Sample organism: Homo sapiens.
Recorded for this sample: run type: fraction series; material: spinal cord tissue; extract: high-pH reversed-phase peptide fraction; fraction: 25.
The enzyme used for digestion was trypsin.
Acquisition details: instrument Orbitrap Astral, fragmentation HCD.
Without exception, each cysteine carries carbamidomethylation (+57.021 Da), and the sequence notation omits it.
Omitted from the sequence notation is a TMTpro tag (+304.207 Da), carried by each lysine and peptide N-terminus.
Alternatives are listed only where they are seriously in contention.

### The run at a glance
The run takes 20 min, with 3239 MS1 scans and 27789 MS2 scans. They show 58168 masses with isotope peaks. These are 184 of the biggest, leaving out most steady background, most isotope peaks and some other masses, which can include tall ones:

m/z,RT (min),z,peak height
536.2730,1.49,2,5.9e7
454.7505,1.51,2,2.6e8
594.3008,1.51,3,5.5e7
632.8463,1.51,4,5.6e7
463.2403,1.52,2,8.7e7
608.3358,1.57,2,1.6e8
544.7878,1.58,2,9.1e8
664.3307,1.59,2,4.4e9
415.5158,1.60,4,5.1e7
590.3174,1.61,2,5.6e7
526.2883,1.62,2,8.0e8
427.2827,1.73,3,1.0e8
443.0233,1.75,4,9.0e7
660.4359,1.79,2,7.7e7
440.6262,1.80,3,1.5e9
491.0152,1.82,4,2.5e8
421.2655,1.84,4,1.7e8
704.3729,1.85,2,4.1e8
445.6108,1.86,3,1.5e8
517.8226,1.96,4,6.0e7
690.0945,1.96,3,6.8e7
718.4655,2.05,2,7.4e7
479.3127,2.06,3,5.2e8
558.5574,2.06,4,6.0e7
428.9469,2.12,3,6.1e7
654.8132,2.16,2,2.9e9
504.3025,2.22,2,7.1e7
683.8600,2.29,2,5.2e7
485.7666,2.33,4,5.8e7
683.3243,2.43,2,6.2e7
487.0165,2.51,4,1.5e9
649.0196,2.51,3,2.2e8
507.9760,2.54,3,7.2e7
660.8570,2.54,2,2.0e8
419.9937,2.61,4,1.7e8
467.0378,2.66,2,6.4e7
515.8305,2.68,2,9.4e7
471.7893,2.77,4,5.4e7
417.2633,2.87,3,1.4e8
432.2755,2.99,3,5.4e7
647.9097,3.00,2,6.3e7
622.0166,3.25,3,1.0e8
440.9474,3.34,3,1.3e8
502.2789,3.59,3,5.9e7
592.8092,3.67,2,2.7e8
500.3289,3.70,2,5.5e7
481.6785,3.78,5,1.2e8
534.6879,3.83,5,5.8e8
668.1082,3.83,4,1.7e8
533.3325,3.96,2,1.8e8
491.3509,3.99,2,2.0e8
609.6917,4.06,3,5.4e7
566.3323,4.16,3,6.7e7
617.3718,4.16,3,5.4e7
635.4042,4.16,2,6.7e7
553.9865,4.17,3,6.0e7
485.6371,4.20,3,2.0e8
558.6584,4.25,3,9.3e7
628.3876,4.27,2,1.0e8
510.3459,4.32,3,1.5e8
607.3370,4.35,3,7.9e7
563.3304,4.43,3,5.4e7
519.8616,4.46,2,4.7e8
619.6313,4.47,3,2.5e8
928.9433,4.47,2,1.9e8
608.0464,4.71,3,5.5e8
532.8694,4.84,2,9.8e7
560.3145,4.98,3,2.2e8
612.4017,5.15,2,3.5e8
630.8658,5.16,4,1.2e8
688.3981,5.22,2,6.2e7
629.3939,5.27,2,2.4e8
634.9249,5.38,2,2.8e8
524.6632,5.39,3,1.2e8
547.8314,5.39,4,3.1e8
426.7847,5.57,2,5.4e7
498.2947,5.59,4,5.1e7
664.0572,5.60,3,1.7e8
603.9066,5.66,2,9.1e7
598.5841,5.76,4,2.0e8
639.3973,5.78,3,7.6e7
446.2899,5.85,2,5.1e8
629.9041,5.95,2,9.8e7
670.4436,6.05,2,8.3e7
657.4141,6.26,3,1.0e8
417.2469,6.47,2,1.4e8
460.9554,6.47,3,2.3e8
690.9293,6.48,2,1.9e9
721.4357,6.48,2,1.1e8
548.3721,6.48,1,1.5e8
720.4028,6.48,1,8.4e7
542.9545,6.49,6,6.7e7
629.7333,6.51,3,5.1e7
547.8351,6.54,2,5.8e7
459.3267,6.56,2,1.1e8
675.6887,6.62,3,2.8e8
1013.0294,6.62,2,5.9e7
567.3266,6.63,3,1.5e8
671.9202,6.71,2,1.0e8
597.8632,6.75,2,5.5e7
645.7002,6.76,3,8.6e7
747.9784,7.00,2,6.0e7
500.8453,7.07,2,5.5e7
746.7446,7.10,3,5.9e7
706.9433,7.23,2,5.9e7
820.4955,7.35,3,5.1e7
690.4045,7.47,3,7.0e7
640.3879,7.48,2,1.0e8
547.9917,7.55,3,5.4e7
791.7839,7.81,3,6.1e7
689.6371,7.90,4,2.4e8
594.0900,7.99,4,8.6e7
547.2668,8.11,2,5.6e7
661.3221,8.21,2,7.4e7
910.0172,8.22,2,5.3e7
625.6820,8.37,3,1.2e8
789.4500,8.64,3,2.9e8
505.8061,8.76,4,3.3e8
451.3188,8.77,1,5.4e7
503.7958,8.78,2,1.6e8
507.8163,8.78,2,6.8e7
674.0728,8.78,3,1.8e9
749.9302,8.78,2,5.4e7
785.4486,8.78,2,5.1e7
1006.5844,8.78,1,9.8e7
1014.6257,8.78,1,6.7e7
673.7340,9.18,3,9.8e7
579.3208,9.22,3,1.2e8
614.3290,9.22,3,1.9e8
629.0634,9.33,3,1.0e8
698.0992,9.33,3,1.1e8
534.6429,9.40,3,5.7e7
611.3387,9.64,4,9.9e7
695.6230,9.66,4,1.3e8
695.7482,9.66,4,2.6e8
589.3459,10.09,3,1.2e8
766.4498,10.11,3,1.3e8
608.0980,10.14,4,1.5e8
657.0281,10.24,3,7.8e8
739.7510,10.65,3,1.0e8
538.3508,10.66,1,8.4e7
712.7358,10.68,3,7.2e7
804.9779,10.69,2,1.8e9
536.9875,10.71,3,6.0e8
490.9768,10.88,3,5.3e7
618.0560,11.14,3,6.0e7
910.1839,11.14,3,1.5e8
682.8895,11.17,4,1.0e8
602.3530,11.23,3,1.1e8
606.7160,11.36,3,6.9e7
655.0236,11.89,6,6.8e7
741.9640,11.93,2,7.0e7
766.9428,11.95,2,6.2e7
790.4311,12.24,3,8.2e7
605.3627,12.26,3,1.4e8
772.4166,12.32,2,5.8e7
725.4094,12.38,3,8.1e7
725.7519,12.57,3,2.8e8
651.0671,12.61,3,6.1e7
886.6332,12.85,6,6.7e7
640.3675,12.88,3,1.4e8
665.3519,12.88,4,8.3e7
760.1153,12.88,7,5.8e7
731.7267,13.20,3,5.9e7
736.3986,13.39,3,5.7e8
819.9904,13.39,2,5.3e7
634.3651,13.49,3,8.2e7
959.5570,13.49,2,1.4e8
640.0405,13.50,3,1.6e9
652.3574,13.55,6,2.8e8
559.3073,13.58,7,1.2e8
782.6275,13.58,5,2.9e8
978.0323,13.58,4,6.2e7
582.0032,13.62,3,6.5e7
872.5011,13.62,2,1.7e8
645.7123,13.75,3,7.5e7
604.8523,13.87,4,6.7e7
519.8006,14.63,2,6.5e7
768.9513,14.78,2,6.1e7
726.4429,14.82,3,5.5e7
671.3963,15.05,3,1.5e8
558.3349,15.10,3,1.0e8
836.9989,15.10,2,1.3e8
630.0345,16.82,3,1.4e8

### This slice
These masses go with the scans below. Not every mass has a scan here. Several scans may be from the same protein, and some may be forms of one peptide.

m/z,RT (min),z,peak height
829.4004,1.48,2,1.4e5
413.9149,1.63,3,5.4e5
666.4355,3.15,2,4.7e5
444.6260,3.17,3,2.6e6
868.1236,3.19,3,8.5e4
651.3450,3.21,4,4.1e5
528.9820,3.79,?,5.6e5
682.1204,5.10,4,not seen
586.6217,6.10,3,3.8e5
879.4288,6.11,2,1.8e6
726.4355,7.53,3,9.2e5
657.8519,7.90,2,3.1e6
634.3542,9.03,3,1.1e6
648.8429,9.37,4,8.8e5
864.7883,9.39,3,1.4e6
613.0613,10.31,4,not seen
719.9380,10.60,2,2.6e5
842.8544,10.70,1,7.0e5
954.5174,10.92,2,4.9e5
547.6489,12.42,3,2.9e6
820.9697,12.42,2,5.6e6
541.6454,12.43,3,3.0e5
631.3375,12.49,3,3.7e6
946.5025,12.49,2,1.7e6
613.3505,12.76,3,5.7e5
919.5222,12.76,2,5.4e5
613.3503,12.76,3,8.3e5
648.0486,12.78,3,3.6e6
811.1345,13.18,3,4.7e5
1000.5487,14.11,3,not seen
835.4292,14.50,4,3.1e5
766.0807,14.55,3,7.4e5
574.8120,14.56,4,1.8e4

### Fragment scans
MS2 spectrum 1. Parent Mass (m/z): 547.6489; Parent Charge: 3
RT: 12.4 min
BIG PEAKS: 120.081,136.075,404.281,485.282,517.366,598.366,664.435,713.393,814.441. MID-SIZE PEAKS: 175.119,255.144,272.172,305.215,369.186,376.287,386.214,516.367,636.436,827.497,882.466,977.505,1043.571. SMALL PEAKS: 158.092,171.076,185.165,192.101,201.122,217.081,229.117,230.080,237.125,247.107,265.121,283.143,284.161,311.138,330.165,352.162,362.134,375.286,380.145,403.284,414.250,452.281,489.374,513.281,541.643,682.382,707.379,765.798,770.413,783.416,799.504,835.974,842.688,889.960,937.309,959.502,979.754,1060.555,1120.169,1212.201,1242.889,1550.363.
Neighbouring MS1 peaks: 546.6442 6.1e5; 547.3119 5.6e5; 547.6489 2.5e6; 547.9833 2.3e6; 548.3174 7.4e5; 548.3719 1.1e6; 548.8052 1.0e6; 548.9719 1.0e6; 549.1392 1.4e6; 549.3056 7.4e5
Proposed peptide: VLFYTDLVNPR (0.99)
Peak assignments: 120.081 (imm F), 136.075 (imm Y), 158.092 (y_1-NH3), 175.119 (y_1), 201.122 (DL-CO internal), 217.081 (TD internal), 229.117 (DL internal), 255.144 (y_2-NH3), 272.172 (y_2), 283.143 (FY-CO internal), 305.215 (tag ion), 311.138 (FY internal), 330.165 (TDL internal), 362.134 (YTD-H2O internal), 369.186 (y_3-NH3), 376.287 (a_1), 380.145 (YTD internal), 386.214 (y_3), 404.281 (b_1), 485.282 (y_4), 489.374 (a_2), 517.366 (b_2), 541.643 (p-H2O+++), 598.366 (y_5), 636.436 (a_3), 664.435 (b_3), 713.393 (y_6), 799.504 (a_4), 814.441 (y_7), 827.497 (b_4), 959.502 (y_8-H2O), 977.505 (y_8), 1043.571 (b_6)

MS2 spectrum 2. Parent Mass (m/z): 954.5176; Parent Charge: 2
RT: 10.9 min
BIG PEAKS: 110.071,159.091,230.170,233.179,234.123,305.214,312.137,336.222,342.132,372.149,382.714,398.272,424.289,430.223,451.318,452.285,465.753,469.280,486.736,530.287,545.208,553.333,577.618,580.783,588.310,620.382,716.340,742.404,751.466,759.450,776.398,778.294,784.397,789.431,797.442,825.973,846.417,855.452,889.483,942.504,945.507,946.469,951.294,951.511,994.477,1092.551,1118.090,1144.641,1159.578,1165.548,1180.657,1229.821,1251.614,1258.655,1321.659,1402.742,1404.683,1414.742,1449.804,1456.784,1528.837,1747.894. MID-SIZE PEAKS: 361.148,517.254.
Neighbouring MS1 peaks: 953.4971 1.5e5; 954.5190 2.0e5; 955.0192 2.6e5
Proposed peptide: FTPNPSAIFQASAPR (0.90)
Peak assignments: 305.214 (tag ion), 424.289 (a_1), 452.285 (b_1), 553.333 (b_2), 776.398 (y_7), 889.483 (y_8), 942.504 (y_9-H2O), 945.507 (p-H2O++), 1258.655 (y_12)

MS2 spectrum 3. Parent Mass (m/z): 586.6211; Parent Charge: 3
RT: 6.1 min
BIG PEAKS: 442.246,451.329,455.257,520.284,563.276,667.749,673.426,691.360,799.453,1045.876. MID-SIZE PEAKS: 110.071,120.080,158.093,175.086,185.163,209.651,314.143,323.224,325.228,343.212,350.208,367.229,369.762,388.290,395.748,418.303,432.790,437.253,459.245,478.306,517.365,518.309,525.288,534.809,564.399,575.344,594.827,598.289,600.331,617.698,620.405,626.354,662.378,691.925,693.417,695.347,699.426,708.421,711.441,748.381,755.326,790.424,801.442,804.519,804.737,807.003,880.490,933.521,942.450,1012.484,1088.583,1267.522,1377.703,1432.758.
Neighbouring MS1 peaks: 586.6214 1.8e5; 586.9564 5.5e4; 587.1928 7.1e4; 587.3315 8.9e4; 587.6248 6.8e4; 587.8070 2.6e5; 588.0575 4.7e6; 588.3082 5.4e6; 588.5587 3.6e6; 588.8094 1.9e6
Proposed peptide: VGDDVEFEVSSDR (0.90)
Peak assignments: 120.080 (imm F), 158.093 (y_1-NH3), 563.276 (y_5), 691.360 (b_4), 790.424 (b_5)

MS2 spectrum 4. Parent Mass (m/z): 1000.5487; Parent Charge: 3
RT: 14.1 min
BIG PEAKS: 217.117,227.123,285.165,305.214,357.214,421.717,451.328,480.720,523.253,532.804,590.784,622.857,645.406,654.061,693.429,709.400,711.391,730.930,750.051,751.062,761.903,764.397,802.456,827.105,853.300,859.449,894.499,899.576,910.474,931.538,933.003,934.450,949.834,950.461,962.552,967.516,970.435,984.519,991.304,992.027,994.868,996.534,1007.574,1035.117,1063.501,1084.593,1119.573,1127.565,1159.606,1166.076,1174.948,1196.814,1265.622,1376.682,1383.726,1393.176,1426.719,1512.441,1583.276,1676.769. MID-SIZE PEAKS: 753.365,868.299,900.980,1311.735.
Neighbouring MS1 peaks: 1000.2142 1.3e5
Proposed peptide: LFQDLYPFIQGEHVLNSQNK selected as M+1 (0.40) / something else (0.60)
Peak assignments: 305.214 (tag ion), 451.328 (y_1), 693.429 (b_3), 894.499 (y_5), 900.980 (y_13-NH3++), 996.534 (b_14++), 1007.574 (y_6), 1084.593 (b_6)

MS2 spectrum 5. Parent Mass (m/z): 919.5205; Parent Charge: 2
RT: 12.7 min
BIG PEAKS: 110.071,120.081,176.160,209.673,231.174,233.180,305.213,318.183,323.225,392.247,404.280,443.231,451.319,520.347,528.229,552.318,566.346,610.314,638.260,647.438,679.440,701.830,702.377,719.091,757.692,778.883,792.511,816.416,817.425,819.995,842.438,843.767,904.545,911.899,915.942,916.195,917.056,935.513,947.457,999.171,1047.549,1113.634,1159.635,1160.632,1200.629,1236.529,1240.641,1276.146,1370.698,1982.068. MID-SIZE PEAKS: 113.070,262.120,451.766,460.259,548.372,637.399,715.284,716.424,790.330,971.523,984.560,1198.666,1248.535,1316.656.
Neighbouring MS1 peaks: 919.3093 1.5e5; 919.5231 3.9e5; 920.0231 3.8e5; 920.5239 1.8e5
Proposed peptide: SYFNMVLIDK (0.99)
Peak assignments: 120.081 (imm F), 305.213 (tag ion), 392.247 (b_1), 451.319 (y_1), 566.346 (y_2), 679.440 (y_3), 702.377 (b_3), 792.511 (y_4), 816.416 (b_4), 947.457 (b_5), 1159.635 (b_7), 1160.632 (b_7 isotope), 1370.698 (b_9-NH3)

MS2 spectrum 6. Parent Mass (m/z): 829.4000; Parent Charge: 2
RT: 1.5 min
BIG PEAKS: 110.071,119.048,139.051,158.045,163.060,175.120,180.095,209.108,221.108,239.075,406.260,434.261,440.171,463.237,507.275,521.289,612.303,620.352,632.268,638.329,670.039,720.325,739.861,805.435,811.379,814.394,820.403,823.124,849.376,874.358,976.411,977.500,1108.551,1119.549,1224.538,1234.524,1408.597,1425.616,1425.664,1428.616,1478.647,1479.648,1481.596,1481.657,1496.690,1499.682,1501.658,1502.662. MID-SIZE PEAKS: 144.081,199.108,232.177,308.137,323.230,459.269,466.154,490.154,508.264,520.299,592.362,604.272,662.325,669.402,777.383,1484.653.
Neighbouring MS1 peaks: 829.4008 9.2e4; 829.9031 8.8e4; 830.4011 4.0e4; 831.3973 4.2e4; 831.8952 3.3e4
Proposed peptide: ESVGSSSTSNEGGR (0.90)
Peak assignments: 175.120 (y_1), 406.260 (a_1), 434.261 (b_1), 521.289 (b_2), 592.362 (a_3), 604.272 (y_13-NH3++), 620.352 (b_3), 720.325 (y_7), 820.403 (p-H2O++), 1108.551 (b_9-H2O), 1224.538 (y_13)

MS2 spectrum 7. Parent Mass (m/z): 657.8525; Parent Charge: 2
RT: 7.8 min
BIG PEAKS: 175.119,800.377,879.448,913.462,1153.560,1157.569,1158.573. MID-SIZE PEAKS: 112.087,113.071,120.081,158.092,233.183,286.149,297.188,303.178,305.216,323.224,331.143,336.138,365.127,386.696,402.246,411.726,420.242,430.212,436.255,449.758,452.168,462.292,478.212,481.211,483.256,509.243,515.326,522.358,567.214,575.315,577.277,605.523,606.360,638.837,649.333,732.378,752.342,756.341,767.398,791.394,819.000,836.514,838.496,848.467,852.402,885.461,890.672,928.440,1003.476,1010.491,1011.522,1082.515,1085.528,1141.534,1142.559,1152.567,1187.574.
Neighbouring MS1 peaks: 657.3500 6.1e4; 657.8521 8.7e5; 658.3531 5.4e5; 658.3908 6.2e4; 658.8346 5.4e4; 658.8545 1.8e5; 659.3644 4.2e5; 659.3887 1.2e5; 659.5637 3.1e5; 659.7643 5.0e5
Proposed peptide: MFGCLVAGR (0.99)
Peak assignments: 112.087 (imm R-NH3), 120.081 (imm F), 158.092 (y_1-NH3), 175.119 (y_1), 286.149 (y_3-NH3), 303.178 (y_3), 305.216 (tag ion), 331.143 (GCL internal), 365.127 (FGC internal), 402.246 (y_4), 430.212 (GCLV internal), 436.255 (b_1), 478.212 (FGCL internal), 515.326 (y_5), 649.333 (p-NH3++), 732.378 (y_7), 800.377 (b_4), 879.448 (y_8), 885.461 (a_5), 913.462 (b_5)

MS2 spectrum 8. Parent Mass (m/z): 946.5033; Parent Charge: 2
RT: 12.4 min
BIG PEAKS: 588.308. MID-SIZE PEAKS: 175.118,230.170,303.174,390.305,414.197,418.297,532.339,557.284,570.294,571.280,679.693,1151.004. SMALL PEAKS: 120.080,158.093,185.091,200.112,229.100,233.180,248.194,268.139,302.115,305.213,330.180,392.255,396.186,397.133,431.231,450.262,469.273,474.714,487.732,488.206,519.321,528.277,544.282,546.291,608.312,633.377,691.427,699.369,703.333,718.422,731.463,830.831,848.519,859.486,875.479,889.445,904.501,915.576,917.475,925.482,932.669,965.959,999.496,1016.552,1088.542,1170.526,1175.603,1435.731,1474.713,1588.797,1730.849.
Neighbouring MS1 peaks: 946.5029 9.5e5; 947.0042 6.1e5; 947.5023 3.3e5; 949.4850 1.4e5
Proposed peptide: LNWWVSVDPTSQR (0.99)
Peak assignments: 158.093 (y_1-NH3), 175.118 (y_1), 303.174 (y_2), 305.213 (tag ion), 390.305 (a_1), 414.197 (PTSQ internal), 418.297 (b_1), 532.339 (b_2), 570.294 (y_5-H2O), 571.280 (y_5-NH3), 588.308 (y_5), 703.333 (y_6), 718.422 (b_3), 889.445 (y_8), 904.501 (b_4), 1474.713 (y_12)

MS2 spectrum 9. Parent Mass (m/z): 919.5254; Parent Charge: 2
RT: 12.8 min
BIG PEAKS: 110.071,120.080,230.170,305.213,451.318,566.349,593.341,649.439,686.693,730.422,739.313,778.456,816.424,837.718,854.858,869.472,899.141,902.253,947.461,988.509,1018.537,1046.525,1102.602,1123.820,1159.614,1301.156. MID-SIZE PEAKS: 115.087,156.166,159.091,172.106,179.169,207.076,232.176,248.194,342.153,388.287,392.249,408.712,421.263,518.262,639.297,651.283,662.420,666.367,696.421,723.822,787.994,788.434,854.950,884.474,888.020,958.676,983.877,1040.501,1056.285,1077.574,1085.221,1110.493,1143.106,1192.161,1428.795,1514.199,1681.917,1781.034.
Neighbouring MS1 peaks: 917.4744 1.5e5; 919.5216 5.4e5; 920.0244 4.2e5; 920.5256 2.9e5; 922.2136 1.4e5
Same precursor as scan 5 and at about the same time. Recurring here: that scan's b_1, b_4, b_5, b_7, y_1 and y_2.
Proposed peptide: SYFNMVLIDK (0.99)
Peak assignments: 120.080 (imm F), 305.213 (tag ion), 392.249 (b_1), 451.318 (y_1), 566.349 (y_2), 816.424 (b_4), 947.461 (b_5), 1018.537 (a_6), 1046.525 (b_6), 1159.614 (b_7), 1428.795 (y_9-H2O)

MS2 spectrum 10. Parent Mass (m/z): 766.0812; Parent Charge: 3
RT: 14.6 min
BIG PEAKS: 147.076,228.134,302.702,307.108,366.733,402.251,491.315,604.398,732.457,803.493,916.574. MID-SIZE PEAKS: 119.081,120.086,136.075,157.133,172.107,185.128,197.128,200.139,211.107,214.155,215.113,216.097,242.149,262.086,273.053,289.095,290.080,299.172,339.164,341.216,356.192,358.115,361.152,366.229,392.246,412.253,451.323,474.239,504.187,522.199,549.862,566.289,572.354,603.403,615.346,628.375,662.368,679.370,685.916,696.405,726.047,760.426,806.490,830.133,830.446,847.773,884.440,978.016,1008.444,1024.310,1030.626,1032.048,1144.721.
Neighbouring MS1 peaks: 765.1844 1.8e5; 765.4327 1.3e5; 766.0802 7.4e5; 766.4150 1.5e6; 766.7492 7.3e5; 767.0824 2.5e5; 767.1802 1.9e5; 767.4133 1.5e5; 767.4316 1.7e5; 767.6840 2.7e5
Proposed peptide: SVLQAINLQVQIYNTCQ (0.99)
Peak assignments: 136.075 (imm Y), 147.076 (y_1), 157.133 (AI-CO internal), 185.128 (AI internal), 200.139 (IN-CO internal), 214.155 (LQ-CO internal), 216.097 (NT internal), 228.134 (IN internal), 242.149 (LQ internal), 262.086 (TC internal), 289.095 (y_2-H2O), 290.080 (y_2-NH3), 299.172 (AIN internal), 307.108 (y_2), 341.216 (VLQ internal), 356.192 (NLQ internal), 392.246 (b_1), 412.253 (VLQA internal), 491.315 (b_2), 504.187 (y_4-H2O), 522.199 (y_4), 604.398 (b_3), 732.457 (b_4), 803.493 (b_5), 916.574 (b_6), 1008.444 (y_8-NH3), 1030.626 (b_7)

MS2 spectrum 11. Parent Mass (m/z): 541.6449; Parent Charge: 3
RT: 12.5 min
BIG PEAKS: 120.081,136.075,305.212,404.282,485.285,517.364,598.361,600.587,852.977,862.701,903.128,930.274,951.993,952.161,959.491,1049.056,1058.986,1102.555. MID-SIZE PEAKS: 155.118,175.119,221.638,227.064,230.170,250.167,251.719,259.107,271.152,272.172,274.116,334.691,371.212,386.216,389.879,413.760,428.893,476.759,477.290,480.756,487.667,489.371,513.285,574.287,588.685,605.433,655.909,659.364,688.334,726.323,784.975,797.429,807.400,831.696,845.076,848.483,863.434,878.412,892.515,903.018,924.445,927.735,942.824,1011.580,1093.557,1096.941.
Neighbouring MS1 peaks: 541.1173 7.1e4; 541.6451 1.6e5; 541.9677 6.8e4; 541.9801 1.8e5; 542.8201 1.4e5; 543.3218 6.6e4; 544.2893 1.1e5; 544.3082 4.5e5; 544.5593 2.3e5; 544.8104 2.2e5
Relative to scan 1, the neutral mass is about 18.01 Da lighter. The peaks in common include scan 1's b_1, b_2, y_1, y_2, y_3, y_4 and y_5. Shifted by that mass: that scan's y_8 to 959.491.
Proposed peptide: VLFYT(-h2o)DLVNPR (0.70) / VLFYTD(-h2o)LVNPR (0.20)
Peak assignments, taking the likeliest candidate: 120.081 (imm F), 136.075 (imm Y), 175.119 (y_1), 272.172 (y_2), 305.212 (tag ion), 386.216 (y_3), 404.282 (b_1), 485.285 (y_4), 489.371 (a_2), 517.364 (b_2), 598.361 (y_5), 892.515 (b_5-H2O), 959.491 (y_8)

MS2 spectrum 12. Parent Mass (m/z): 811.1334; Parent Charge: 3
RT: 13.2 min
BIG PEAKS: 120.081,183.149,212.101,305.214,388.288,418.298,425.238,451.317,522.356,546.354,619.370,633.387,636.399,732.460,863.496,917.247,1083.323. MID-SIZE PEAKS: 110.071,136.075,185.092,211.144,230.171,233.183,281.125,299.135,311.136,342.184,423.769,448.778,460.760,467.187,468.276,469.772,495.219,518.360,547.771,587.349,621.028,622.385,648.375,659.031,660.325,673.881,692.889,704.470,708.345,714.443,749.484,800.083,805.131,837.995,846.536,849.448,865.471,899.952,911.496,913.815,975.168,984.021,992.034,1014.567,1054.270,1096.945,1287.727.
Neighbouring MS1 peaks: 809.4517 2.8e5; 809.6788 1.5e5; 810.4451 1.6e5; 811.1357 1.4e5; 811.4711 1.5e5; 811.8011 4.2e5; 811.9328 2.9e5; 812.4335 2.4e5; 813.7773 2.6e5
Proposed peptide: LQSVMPLVDPNSPINAK (0.99)
Peak assignments: 183.149 (PL-CO internal), 185.092 (SP internal), 211.144 (PL internal), 212.101 (PN internal), 281.125 (PNS-H2O internal), 299.135 (PNS internal), 305.214 (tag ion), 342.184 (MPL internal), 418.298 (b_1), 423.769 (y_5++), 425.238 (PLVD internal), 451.317 (y_1), 518.360 (a_2), 522.356 (y_2), 546.354 (b_2), 619.370 (y_3-NH3), 633.387 (b_3), 636.399 (y_3), 714.443 (b_4-H2O), 732.460 (b_4), 749.484 (y_4), 805.131 (p-H2O+++), 846.536 (y_5), 863.496 (b_5), 1287.727 (b_9)

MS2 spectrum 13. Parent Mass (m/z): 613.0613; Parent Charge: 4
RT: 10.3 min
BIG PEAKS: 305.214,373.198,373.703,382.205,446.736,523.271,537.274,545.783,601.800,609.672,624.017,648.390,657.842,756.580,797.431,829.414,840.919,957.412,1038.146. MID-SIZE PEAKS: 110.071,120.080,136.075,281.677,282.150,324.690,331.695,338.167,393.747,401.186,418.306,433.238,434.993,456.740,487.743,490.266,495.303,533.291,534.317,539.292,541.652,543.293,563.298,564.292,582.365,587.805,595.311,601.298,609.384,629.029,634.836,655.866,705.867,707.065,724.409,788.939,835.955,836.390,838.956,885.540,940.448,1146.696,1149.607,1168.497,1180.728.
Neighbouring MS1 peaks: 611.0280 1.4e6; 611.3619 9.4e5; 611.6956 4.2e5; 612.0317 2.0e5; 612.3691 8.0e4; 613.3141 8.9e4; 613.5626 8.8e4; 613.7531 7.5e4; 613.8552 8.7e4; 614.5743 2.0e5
Proposed peptide: no confident match

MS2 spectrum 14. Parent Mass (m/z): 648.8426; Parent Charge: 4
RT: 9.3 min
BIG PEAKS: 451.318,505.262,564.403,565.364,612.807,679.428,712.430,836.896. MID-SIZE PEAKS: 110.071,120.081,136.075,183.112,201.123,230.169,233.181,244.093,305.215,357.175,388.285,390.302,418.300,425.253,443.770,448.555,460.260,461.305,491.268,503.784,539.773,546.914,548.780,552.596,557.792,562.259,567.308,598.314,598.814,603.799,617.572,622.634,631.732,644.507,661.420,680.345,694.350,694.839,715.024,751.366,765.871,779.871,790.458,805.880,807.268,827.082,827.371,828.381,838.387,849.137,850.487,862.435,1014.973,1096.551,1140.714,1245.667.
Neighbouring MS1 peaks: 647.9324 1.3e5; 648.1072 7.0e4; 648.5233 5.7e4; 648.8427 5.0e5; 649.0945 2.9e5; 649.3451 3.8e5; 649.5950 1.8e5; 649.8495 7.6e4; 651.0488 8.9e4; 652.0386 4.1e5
Proposed peptide: LFFHCSQYNGNLQDLK (0.99)
Peak assignments: 110.071 (imm H), 120.081 (imm F), 136.075 (imm Y), 244.093 (QD internal), 305.215 (tag ion), 357.175 (LQD internal), 390.302 (a_1), 418.300 (b_1), 425.253 (b_4++), 451.318 (y_1), 505.262 (b_5++), 539.773 (b_6-H2O++), 548.780 (b_6++), 564.403 (y_2), 565.364 (b_2), 603.799 (b_7-H2O++), 612.807 (b_7++), 661.420 (y_3-H2O), 679.428 (y_3), 694.350 (b_8++), 712.430 (b_3), 751.366 (b_9++), 779.871 (b_10++), 790.458 (y_4-NH3), 828.381 (b_11-NH3++), 836.896 (b_11++), 1014.973 (b_14++), 1096.551 (b_6)

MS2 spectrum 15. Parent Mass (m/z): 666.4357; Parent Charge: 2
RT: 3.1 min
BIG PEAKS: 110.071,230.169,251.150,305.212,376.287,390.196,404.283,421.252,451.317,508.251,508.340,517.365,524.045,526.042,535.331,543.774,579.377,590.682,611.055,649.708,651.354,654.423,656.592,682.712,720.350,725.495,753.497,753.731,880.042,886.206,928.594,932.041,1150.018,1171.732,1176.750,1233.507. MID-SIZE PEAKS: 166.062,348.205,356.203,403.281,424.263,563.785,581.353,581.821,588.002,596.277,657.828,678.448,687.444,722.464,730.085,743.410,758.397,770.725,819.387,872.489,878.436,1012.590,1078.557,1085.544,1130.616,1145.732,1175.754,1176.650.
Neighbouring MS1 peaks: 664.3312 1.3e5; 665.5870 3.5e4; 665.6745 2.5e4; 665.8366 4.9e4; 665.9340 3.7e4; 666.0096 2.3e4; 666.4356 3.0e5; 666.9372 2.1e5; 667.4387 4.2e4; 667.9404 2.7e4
Proposed peptide: VIHVAGK (0.99)
Peak assignments: 110.071 (imm H), 305.212 (tag ion), 376.287 (a_1), 404.283 (b_1), 421.252 (IHVA internal), 451.317 (y_1), 508.340 (y_2), 517.365 (b_2), 579.377 (y_3), 654.423 (b_3), 678.448 (y_4), 725.495 (a_4), 753.497 (b_4), 928.594 (y_6)

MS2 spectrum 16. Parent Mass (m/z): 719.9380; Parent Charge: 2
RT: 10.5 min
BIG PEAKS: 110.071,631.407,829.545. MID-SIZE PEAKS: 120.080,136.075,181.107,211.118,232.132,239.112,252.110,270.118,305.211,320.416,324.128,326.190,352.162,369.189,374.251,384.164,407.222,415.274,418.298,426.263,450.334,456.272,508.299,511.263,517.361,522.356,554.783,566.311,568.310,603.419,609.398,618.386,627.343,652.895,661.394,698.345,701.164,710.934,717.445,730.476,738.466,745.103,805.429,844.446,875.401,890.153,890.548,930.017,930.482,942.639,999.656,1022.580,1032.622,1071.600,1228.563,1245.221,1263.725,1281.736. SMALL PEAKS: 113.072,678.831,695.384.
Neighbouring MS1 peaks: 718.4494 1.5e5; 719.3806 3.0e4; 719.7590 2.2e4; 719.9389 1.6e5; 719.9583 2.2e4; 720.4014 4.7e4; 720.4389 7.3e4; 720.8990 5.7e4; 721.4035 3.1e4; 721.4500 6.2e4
Proposed peptide: LVNVVLGAHNV (0.99)
Peak assignments: 110.071 (imm H), 232.132 (y_2), 252.110 (HN internal), 352.162 (y_3-NH3), 369.189 (y_3), 418.298 (b_1), 517.361 (b_2), 603.419 (a_3), 631.407 (b_3), 652.895 (b_10-NH3++), 661.394 (b_10++), 710.934 (p-H2O++), 730.476 (b_4), 829.545 (b_5), 942.639 (b_6), 999.656 (b_7)

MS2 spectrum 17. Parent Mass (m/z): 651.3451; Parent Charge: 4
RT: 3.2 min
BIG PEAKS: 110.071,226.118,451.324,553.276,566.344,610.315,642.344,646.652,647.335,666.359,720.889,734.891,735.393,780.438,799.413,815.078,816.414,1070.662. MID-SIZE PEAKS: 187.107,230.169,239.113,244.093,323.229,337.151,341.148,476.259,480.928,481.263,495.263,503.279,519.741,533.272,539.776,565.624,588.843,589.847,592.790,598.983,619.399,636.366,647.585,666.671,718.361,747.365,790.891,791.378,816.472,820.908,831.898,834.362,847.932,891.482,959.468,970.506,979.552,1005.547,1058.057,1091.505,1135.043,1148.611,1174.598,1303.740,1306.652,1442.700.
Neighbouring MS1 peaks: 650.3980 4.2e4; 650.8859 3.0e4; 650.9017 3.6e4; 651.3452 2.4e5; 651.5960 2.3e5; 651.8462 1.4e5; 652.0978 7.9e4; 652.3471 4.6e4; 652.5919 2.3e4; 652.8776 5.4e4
Proposed peptide: EEQREELLHEPQDVDK (0.99)
Peak assignments: 110.071 (imm H), 226.118 (PQ internal), 244.093 (QD internal), 451.324 (y_1), 503.279 (y_6++), 533.272 (b_10+++), 553.276 (b_6++), 565.624 (b_11+++), 566.344 (y_2), 646.652 (b_13+++), 666.359 (b_8++), 734.891 (b_9++), 780.438 (y_4), 790.891 (b_10-NH3++), 799.413 (b_10++), 847.932 (b_11++), 959.468 (b_5-NH3), 1005.547 (y_6)

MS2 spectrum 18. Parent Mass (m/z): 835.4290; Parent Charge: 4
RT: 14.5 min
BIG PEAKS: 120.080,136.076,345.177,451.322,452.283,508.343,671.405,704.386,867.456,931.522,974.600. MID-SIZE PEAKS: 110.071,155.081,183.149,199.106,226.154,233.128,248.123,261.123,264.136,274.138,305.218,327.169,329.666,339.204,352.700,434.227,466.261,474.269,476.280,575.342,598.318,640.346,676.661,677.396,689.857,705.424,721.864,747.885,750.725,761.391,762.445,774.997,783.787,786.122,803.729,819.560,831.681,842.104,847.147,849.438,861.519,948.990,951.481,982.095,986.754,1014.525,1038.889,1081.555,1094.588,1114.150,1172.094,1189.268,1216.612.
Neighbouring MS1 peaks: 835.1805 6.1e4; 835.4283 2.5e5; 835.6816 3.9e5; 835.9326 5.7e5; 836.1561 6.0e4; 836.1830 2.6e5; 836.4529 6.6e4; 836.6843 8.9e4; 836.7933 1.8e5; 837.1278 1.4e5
Proposed peptide: none found

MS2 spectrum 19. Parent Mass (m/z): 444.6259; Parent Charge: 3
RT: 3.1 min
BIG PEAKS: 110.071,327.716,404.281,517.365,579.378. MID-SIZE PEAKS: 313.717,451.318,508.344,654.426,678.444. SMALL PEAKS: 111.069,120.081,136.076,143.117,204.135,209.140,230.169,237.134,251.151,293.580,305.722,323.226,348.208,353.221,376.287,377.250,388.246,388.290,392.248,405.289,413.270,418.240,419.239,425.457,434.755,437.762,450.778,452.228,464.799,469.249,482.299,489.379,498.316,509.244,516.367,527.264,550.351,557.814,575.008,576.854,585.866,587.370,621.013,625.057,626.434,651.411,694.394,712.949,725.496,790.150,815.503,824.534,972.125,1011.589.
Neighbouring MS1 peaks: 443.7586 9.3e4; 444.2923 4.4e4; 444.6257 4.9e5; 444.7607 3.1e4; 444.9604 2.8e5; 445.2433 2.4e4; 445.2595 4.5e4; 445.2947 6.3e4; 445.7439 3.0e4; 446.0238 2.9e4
Same neutral mass as scan 15, at another charge and at about the same time. The peaks in common include that scan's b_1, b_2, b_3, y_1, y_2, y_3 and y_4.
Proposed peptide: VIHVAGK (0.98)
Peak assignments: 110.071 (imm H), 209.140 (HV-CO internal), 237.134 (HV internal), 251.151 (IH internal), 327.716 (b_3++), 376.287 (a_1), 377.250 (b_4++), 404.281 (b_1), 451.318 (y_1), 464.799 (y_6++), 508.344 (y_2), 517.365 (b_2), 579.378 (y_3), 626.434 (a_3), 654.426 (b_3), 678.444 (y_4), 815.503 (y_5), 824.534 (b_5)

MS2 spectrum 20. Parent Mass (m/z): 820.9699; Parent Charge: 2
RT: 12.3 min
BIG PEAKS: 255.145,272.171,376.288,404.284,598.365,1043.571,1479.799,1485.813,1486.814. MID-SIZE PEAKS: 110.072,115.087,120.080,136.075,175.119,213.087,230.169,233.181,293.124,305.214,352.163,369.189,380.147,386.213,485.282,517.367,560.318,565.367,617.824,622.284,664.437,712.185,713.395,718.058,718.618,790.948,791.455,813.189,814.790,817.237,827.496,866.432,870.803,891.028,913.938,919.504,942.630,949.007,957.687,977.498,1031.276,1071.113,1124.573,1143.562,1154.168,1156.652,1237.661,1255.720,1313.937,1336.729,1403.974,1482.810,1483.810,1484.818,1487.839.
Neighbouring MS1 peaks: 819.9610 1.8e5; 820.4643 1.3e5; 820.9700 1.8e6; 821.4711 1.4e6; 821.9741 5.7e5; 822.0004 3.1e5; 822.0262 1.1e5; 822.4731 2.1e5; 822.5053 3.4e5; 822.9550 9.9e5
The same neutral mass as scan 1, in a different charge state and at about the same time. Shared peaks include that scan's b_6, y_1, y_2, y_3, y_4, y_5, y_6 and y_8.
Proposed peptide: VLFYTDLVNPR (0.99)
Peak assignments: 120.080 (imm F), 136.075 (imm Y), 175.119 (y_1), 255.145 (y_2-NH3), 272.171 (y_2), 305.214 (tag ion), 369.189 (y_3-NH3), 376.288 (a_1), 380.147 (YTD internal), 386.213 (y_3), 404.284 (b_1), 485.282 (y_4), 517.367 (b_2), 598.365 (y_5), 664.437 (b_3), 713.395 (y_6), 827.496 (b_4), 977.498 (y_8), 1043.571 (b_6), 1124.573 (y_9), 1156.652 (b_7), 1237.661 (y_10), 1255.720 (b_8)

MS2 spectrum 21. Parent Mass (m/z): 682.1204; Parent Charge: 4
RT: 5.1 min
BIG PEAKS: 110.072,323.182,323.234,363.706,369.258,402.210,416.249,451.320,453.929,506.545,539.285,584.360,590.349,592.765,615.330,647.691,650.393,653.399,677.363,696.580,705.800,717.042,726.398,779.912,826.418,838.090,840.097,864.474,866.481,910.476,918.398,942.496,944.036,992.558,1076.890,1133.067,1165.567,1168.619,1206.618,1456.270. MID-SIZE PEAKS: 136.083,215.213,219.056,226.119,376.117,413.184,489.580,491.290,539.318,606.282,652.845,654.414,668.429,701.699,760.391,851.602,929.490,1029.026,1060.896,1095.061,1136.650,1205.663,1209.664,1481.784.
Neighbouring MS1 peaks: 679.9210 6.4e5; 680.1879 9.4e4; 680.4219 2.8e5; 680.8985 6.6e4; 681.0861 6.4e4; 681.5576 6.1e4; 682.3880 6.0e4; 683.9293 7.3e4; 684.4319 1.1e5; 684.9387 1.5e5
Proposed peptide: no reliable match

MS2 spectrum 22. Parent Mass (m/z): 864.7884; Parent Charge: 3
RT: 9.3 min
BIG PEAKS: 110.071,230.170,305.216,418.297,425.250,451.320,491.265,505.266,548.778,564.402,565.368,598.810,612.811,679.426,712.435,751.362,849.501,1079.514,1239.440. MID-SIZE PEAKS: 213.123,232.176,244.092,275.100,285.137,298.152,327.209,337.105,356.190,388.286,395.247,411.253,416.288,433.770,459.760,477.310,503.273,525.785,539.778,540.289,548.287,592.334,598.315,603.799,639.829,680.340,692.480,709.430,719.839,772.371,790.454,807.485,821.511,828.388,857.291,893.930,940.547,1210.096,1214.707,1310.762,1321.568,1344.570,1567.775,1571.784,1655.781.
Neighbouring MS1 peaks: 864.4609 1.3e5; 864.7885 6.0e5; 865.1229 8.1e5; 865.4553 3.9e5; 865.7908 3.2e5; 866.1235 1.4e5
The same neutral mass as scan 14, at another charge and at about the same time. Shared peaks include scan 14's b_4++, b_5++, b_6++, b_7++, b_9++, y_1, y_2 and y_3.
Proposed peptide: LFFHCSQYNGNLQDLK (0.99)
Peak assignments: 110.071 (imm H), 244.092 (QD internal), 305.216 (tag ion), 356.190 (NLQ internal), 395.247 (y_4-H2O++), 418.297 (b_1), 425.250 (b_4++), 451.320 (y_1), 505.266 (b_5++), 539.778 (b_6-H2O++), 548.778 (b_6++), 564.402 (y_2), 565.368 (b_2), 603.799 (b_7-H2O++), 612.811 (b_7++), 679.426 (y_3), 712.435 (b_3), 751.362 (b_9++), 790.454 (y_4-NH3), 807.485 (y_4), 828.388 (b_11-NH3++), 849.501 (b_4), 1079.514 (y_15-NH3++)

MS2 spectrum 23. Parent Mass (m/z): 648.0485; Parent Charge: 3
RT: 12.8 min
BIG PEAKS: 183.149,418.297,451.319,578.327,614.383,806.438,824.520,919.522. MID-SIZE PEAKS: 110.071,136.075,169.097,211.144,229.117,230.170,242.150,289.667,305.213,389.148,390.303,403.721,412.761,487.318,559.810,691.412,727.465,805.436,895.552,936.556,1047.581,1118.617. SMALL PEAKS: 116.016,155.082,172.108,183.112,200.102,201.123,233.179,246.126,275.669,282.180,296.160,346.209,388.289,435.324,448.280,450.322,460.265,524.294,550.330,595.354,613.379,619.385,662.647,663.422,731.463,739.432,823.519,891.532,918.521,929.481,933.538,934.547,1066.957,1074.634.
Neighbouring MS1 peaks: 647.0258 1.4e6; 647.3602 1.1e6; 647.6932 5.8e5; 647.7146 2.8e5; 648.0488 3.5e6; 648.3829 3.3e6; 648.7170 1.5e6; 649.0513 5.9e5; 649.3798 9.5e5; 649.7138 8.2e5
Proposed peptide: ICLDLQAPLYK (0.99)
Peak assignments: 136.075 (imm Y), 169.097 (AP internal), 172.108 (QA-CO internal), 183.149 (PL-CO internal), 200.102 (QA internal), 201.123 (LD-CO internal), 211.144 (PL internal), 229.117 (LD internal), 242.150 (LQ internal), 282.180 (APL internal), 305.213 (tag ion), 389.148 (CLD internal), 390.303 (a_1), 412.761 (y_4++), 418.297 (b_1), 448.280 (y_5++), 451.319 (y_1), 550.330 (a_2), 578.327 (b_2), 614.383 (y_2), 663.422 (a_3), 691.412 (b_3), 727.465 (y_3), 806.438 (b_4), 824.520 (y_4), 891.532 (a_5), 895.552 (y_5), 919.522 (b_5), 1047.581 (b_6), 1118.617 (b_7)

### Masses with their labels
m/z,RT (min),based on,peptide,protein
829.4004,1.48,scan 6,ESVGSSSTSNEGGR,OTUD7B
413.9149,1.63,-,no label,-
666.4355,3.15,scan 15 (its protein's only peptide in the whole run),VIHVAGK,ATXN10 (rests on one peptide)
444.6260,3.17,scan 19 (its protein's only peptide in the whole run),VIHVAGK,ATXN10 (rests on one peptide)
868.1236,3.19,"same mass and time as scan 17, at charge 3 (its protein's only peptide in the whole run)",EEQREELLHEPQDVDK,CAMSAP1 (rests on one peptide)
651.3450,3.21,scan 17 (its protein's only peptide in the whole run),EEQREELLHEPQDVDK,CAMSAP1 (rests on one peptide)
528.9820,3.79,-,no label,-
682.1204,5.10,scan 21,no label,-
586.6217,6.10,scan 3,VGDDVEFEVSSDR,CSDE1
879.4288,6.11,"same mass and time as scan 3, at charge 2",VGDDVEFEVSSDR,CSDE1
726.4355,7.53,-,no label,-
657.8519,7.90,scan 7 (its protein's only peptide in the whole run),MFGCLVAGR,HIKESHI (rests on one peptide)
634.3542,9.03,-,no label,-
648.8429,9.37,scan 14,LFFHCSQYNGNLQDLK,CSDE1
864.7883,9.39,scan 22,LFFHCSQYNGNLQDLK,CSDE1
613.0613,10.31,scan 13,no label,-
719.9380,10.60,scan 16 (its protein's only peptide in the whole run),LVNVVLGAHNV,PRTN3 (rests on one peptide)
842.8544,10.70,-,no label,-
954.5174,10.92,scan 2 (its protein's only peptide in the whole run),FTPNPSAIFQASAPR,MAP6D1 (rests on one peptide)
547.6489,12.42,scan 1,VLFYTDLVNPR,NID2
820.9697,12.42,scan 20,VLFYTDLVNPR,NID2
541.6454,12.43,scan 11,VLFYT(-h2o)DLVNPR (site uncertain),NID2
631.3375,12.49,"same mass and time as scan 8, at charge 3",LNWWVSVDPTSQR,OTUD7B
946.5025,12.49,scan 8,LNWWVSVDPTSQR,OTUD7B
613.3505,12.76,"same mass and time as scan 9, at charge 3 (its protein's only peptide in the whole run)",SYFNMVLIDK,SRPX2 (rests on one peptide)
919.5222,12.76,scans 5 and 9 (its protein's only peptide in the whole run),SYFNMVLIDK,SRPX2 (rests on one peptide)
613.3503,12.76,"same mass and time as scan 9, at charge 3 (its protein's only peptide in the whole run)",SYFNMVLIDK,SRPX2 (rests on one peptide)
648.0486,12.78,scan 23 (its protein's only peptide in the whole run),ICLDLQAPLYK,PF4 (rests on one peptide)
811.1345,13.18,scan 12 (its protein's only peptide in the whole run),LQSVMPLVDPNSPINAK,FRY (rests on one peptide)
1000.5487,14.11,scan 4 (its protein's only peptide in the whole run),LFQDLYPFIQGEHVLNSQNK selected as M+1 (only a guess),"JCAD, if the peptide is right (rests on one peptide)"
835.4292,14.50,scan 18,no label,-
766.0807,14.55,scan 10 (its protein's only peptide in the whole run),SVLQAINLQVQIYNTCQ,LAMB2 (rests on one peptide)
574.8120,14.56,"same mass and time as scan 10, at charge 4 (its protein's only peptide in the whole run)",SVLQAINLQVQIYNTCQ,LAMB2 (rests on one peptide)

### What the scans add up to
- Scans 3, 14 and 22: 2 peptides of Cold shock domain-containing protein E1 (CSDE1, O75534). These scans cover residues 49-77 of its 798 residues.
- Scans 6 and 8: 2 peptides of OTU domain-containing protein 7B (OTUD7B, Q6GQQ9). These scans cover residues 170-182 and 470-483 of its 843 residues.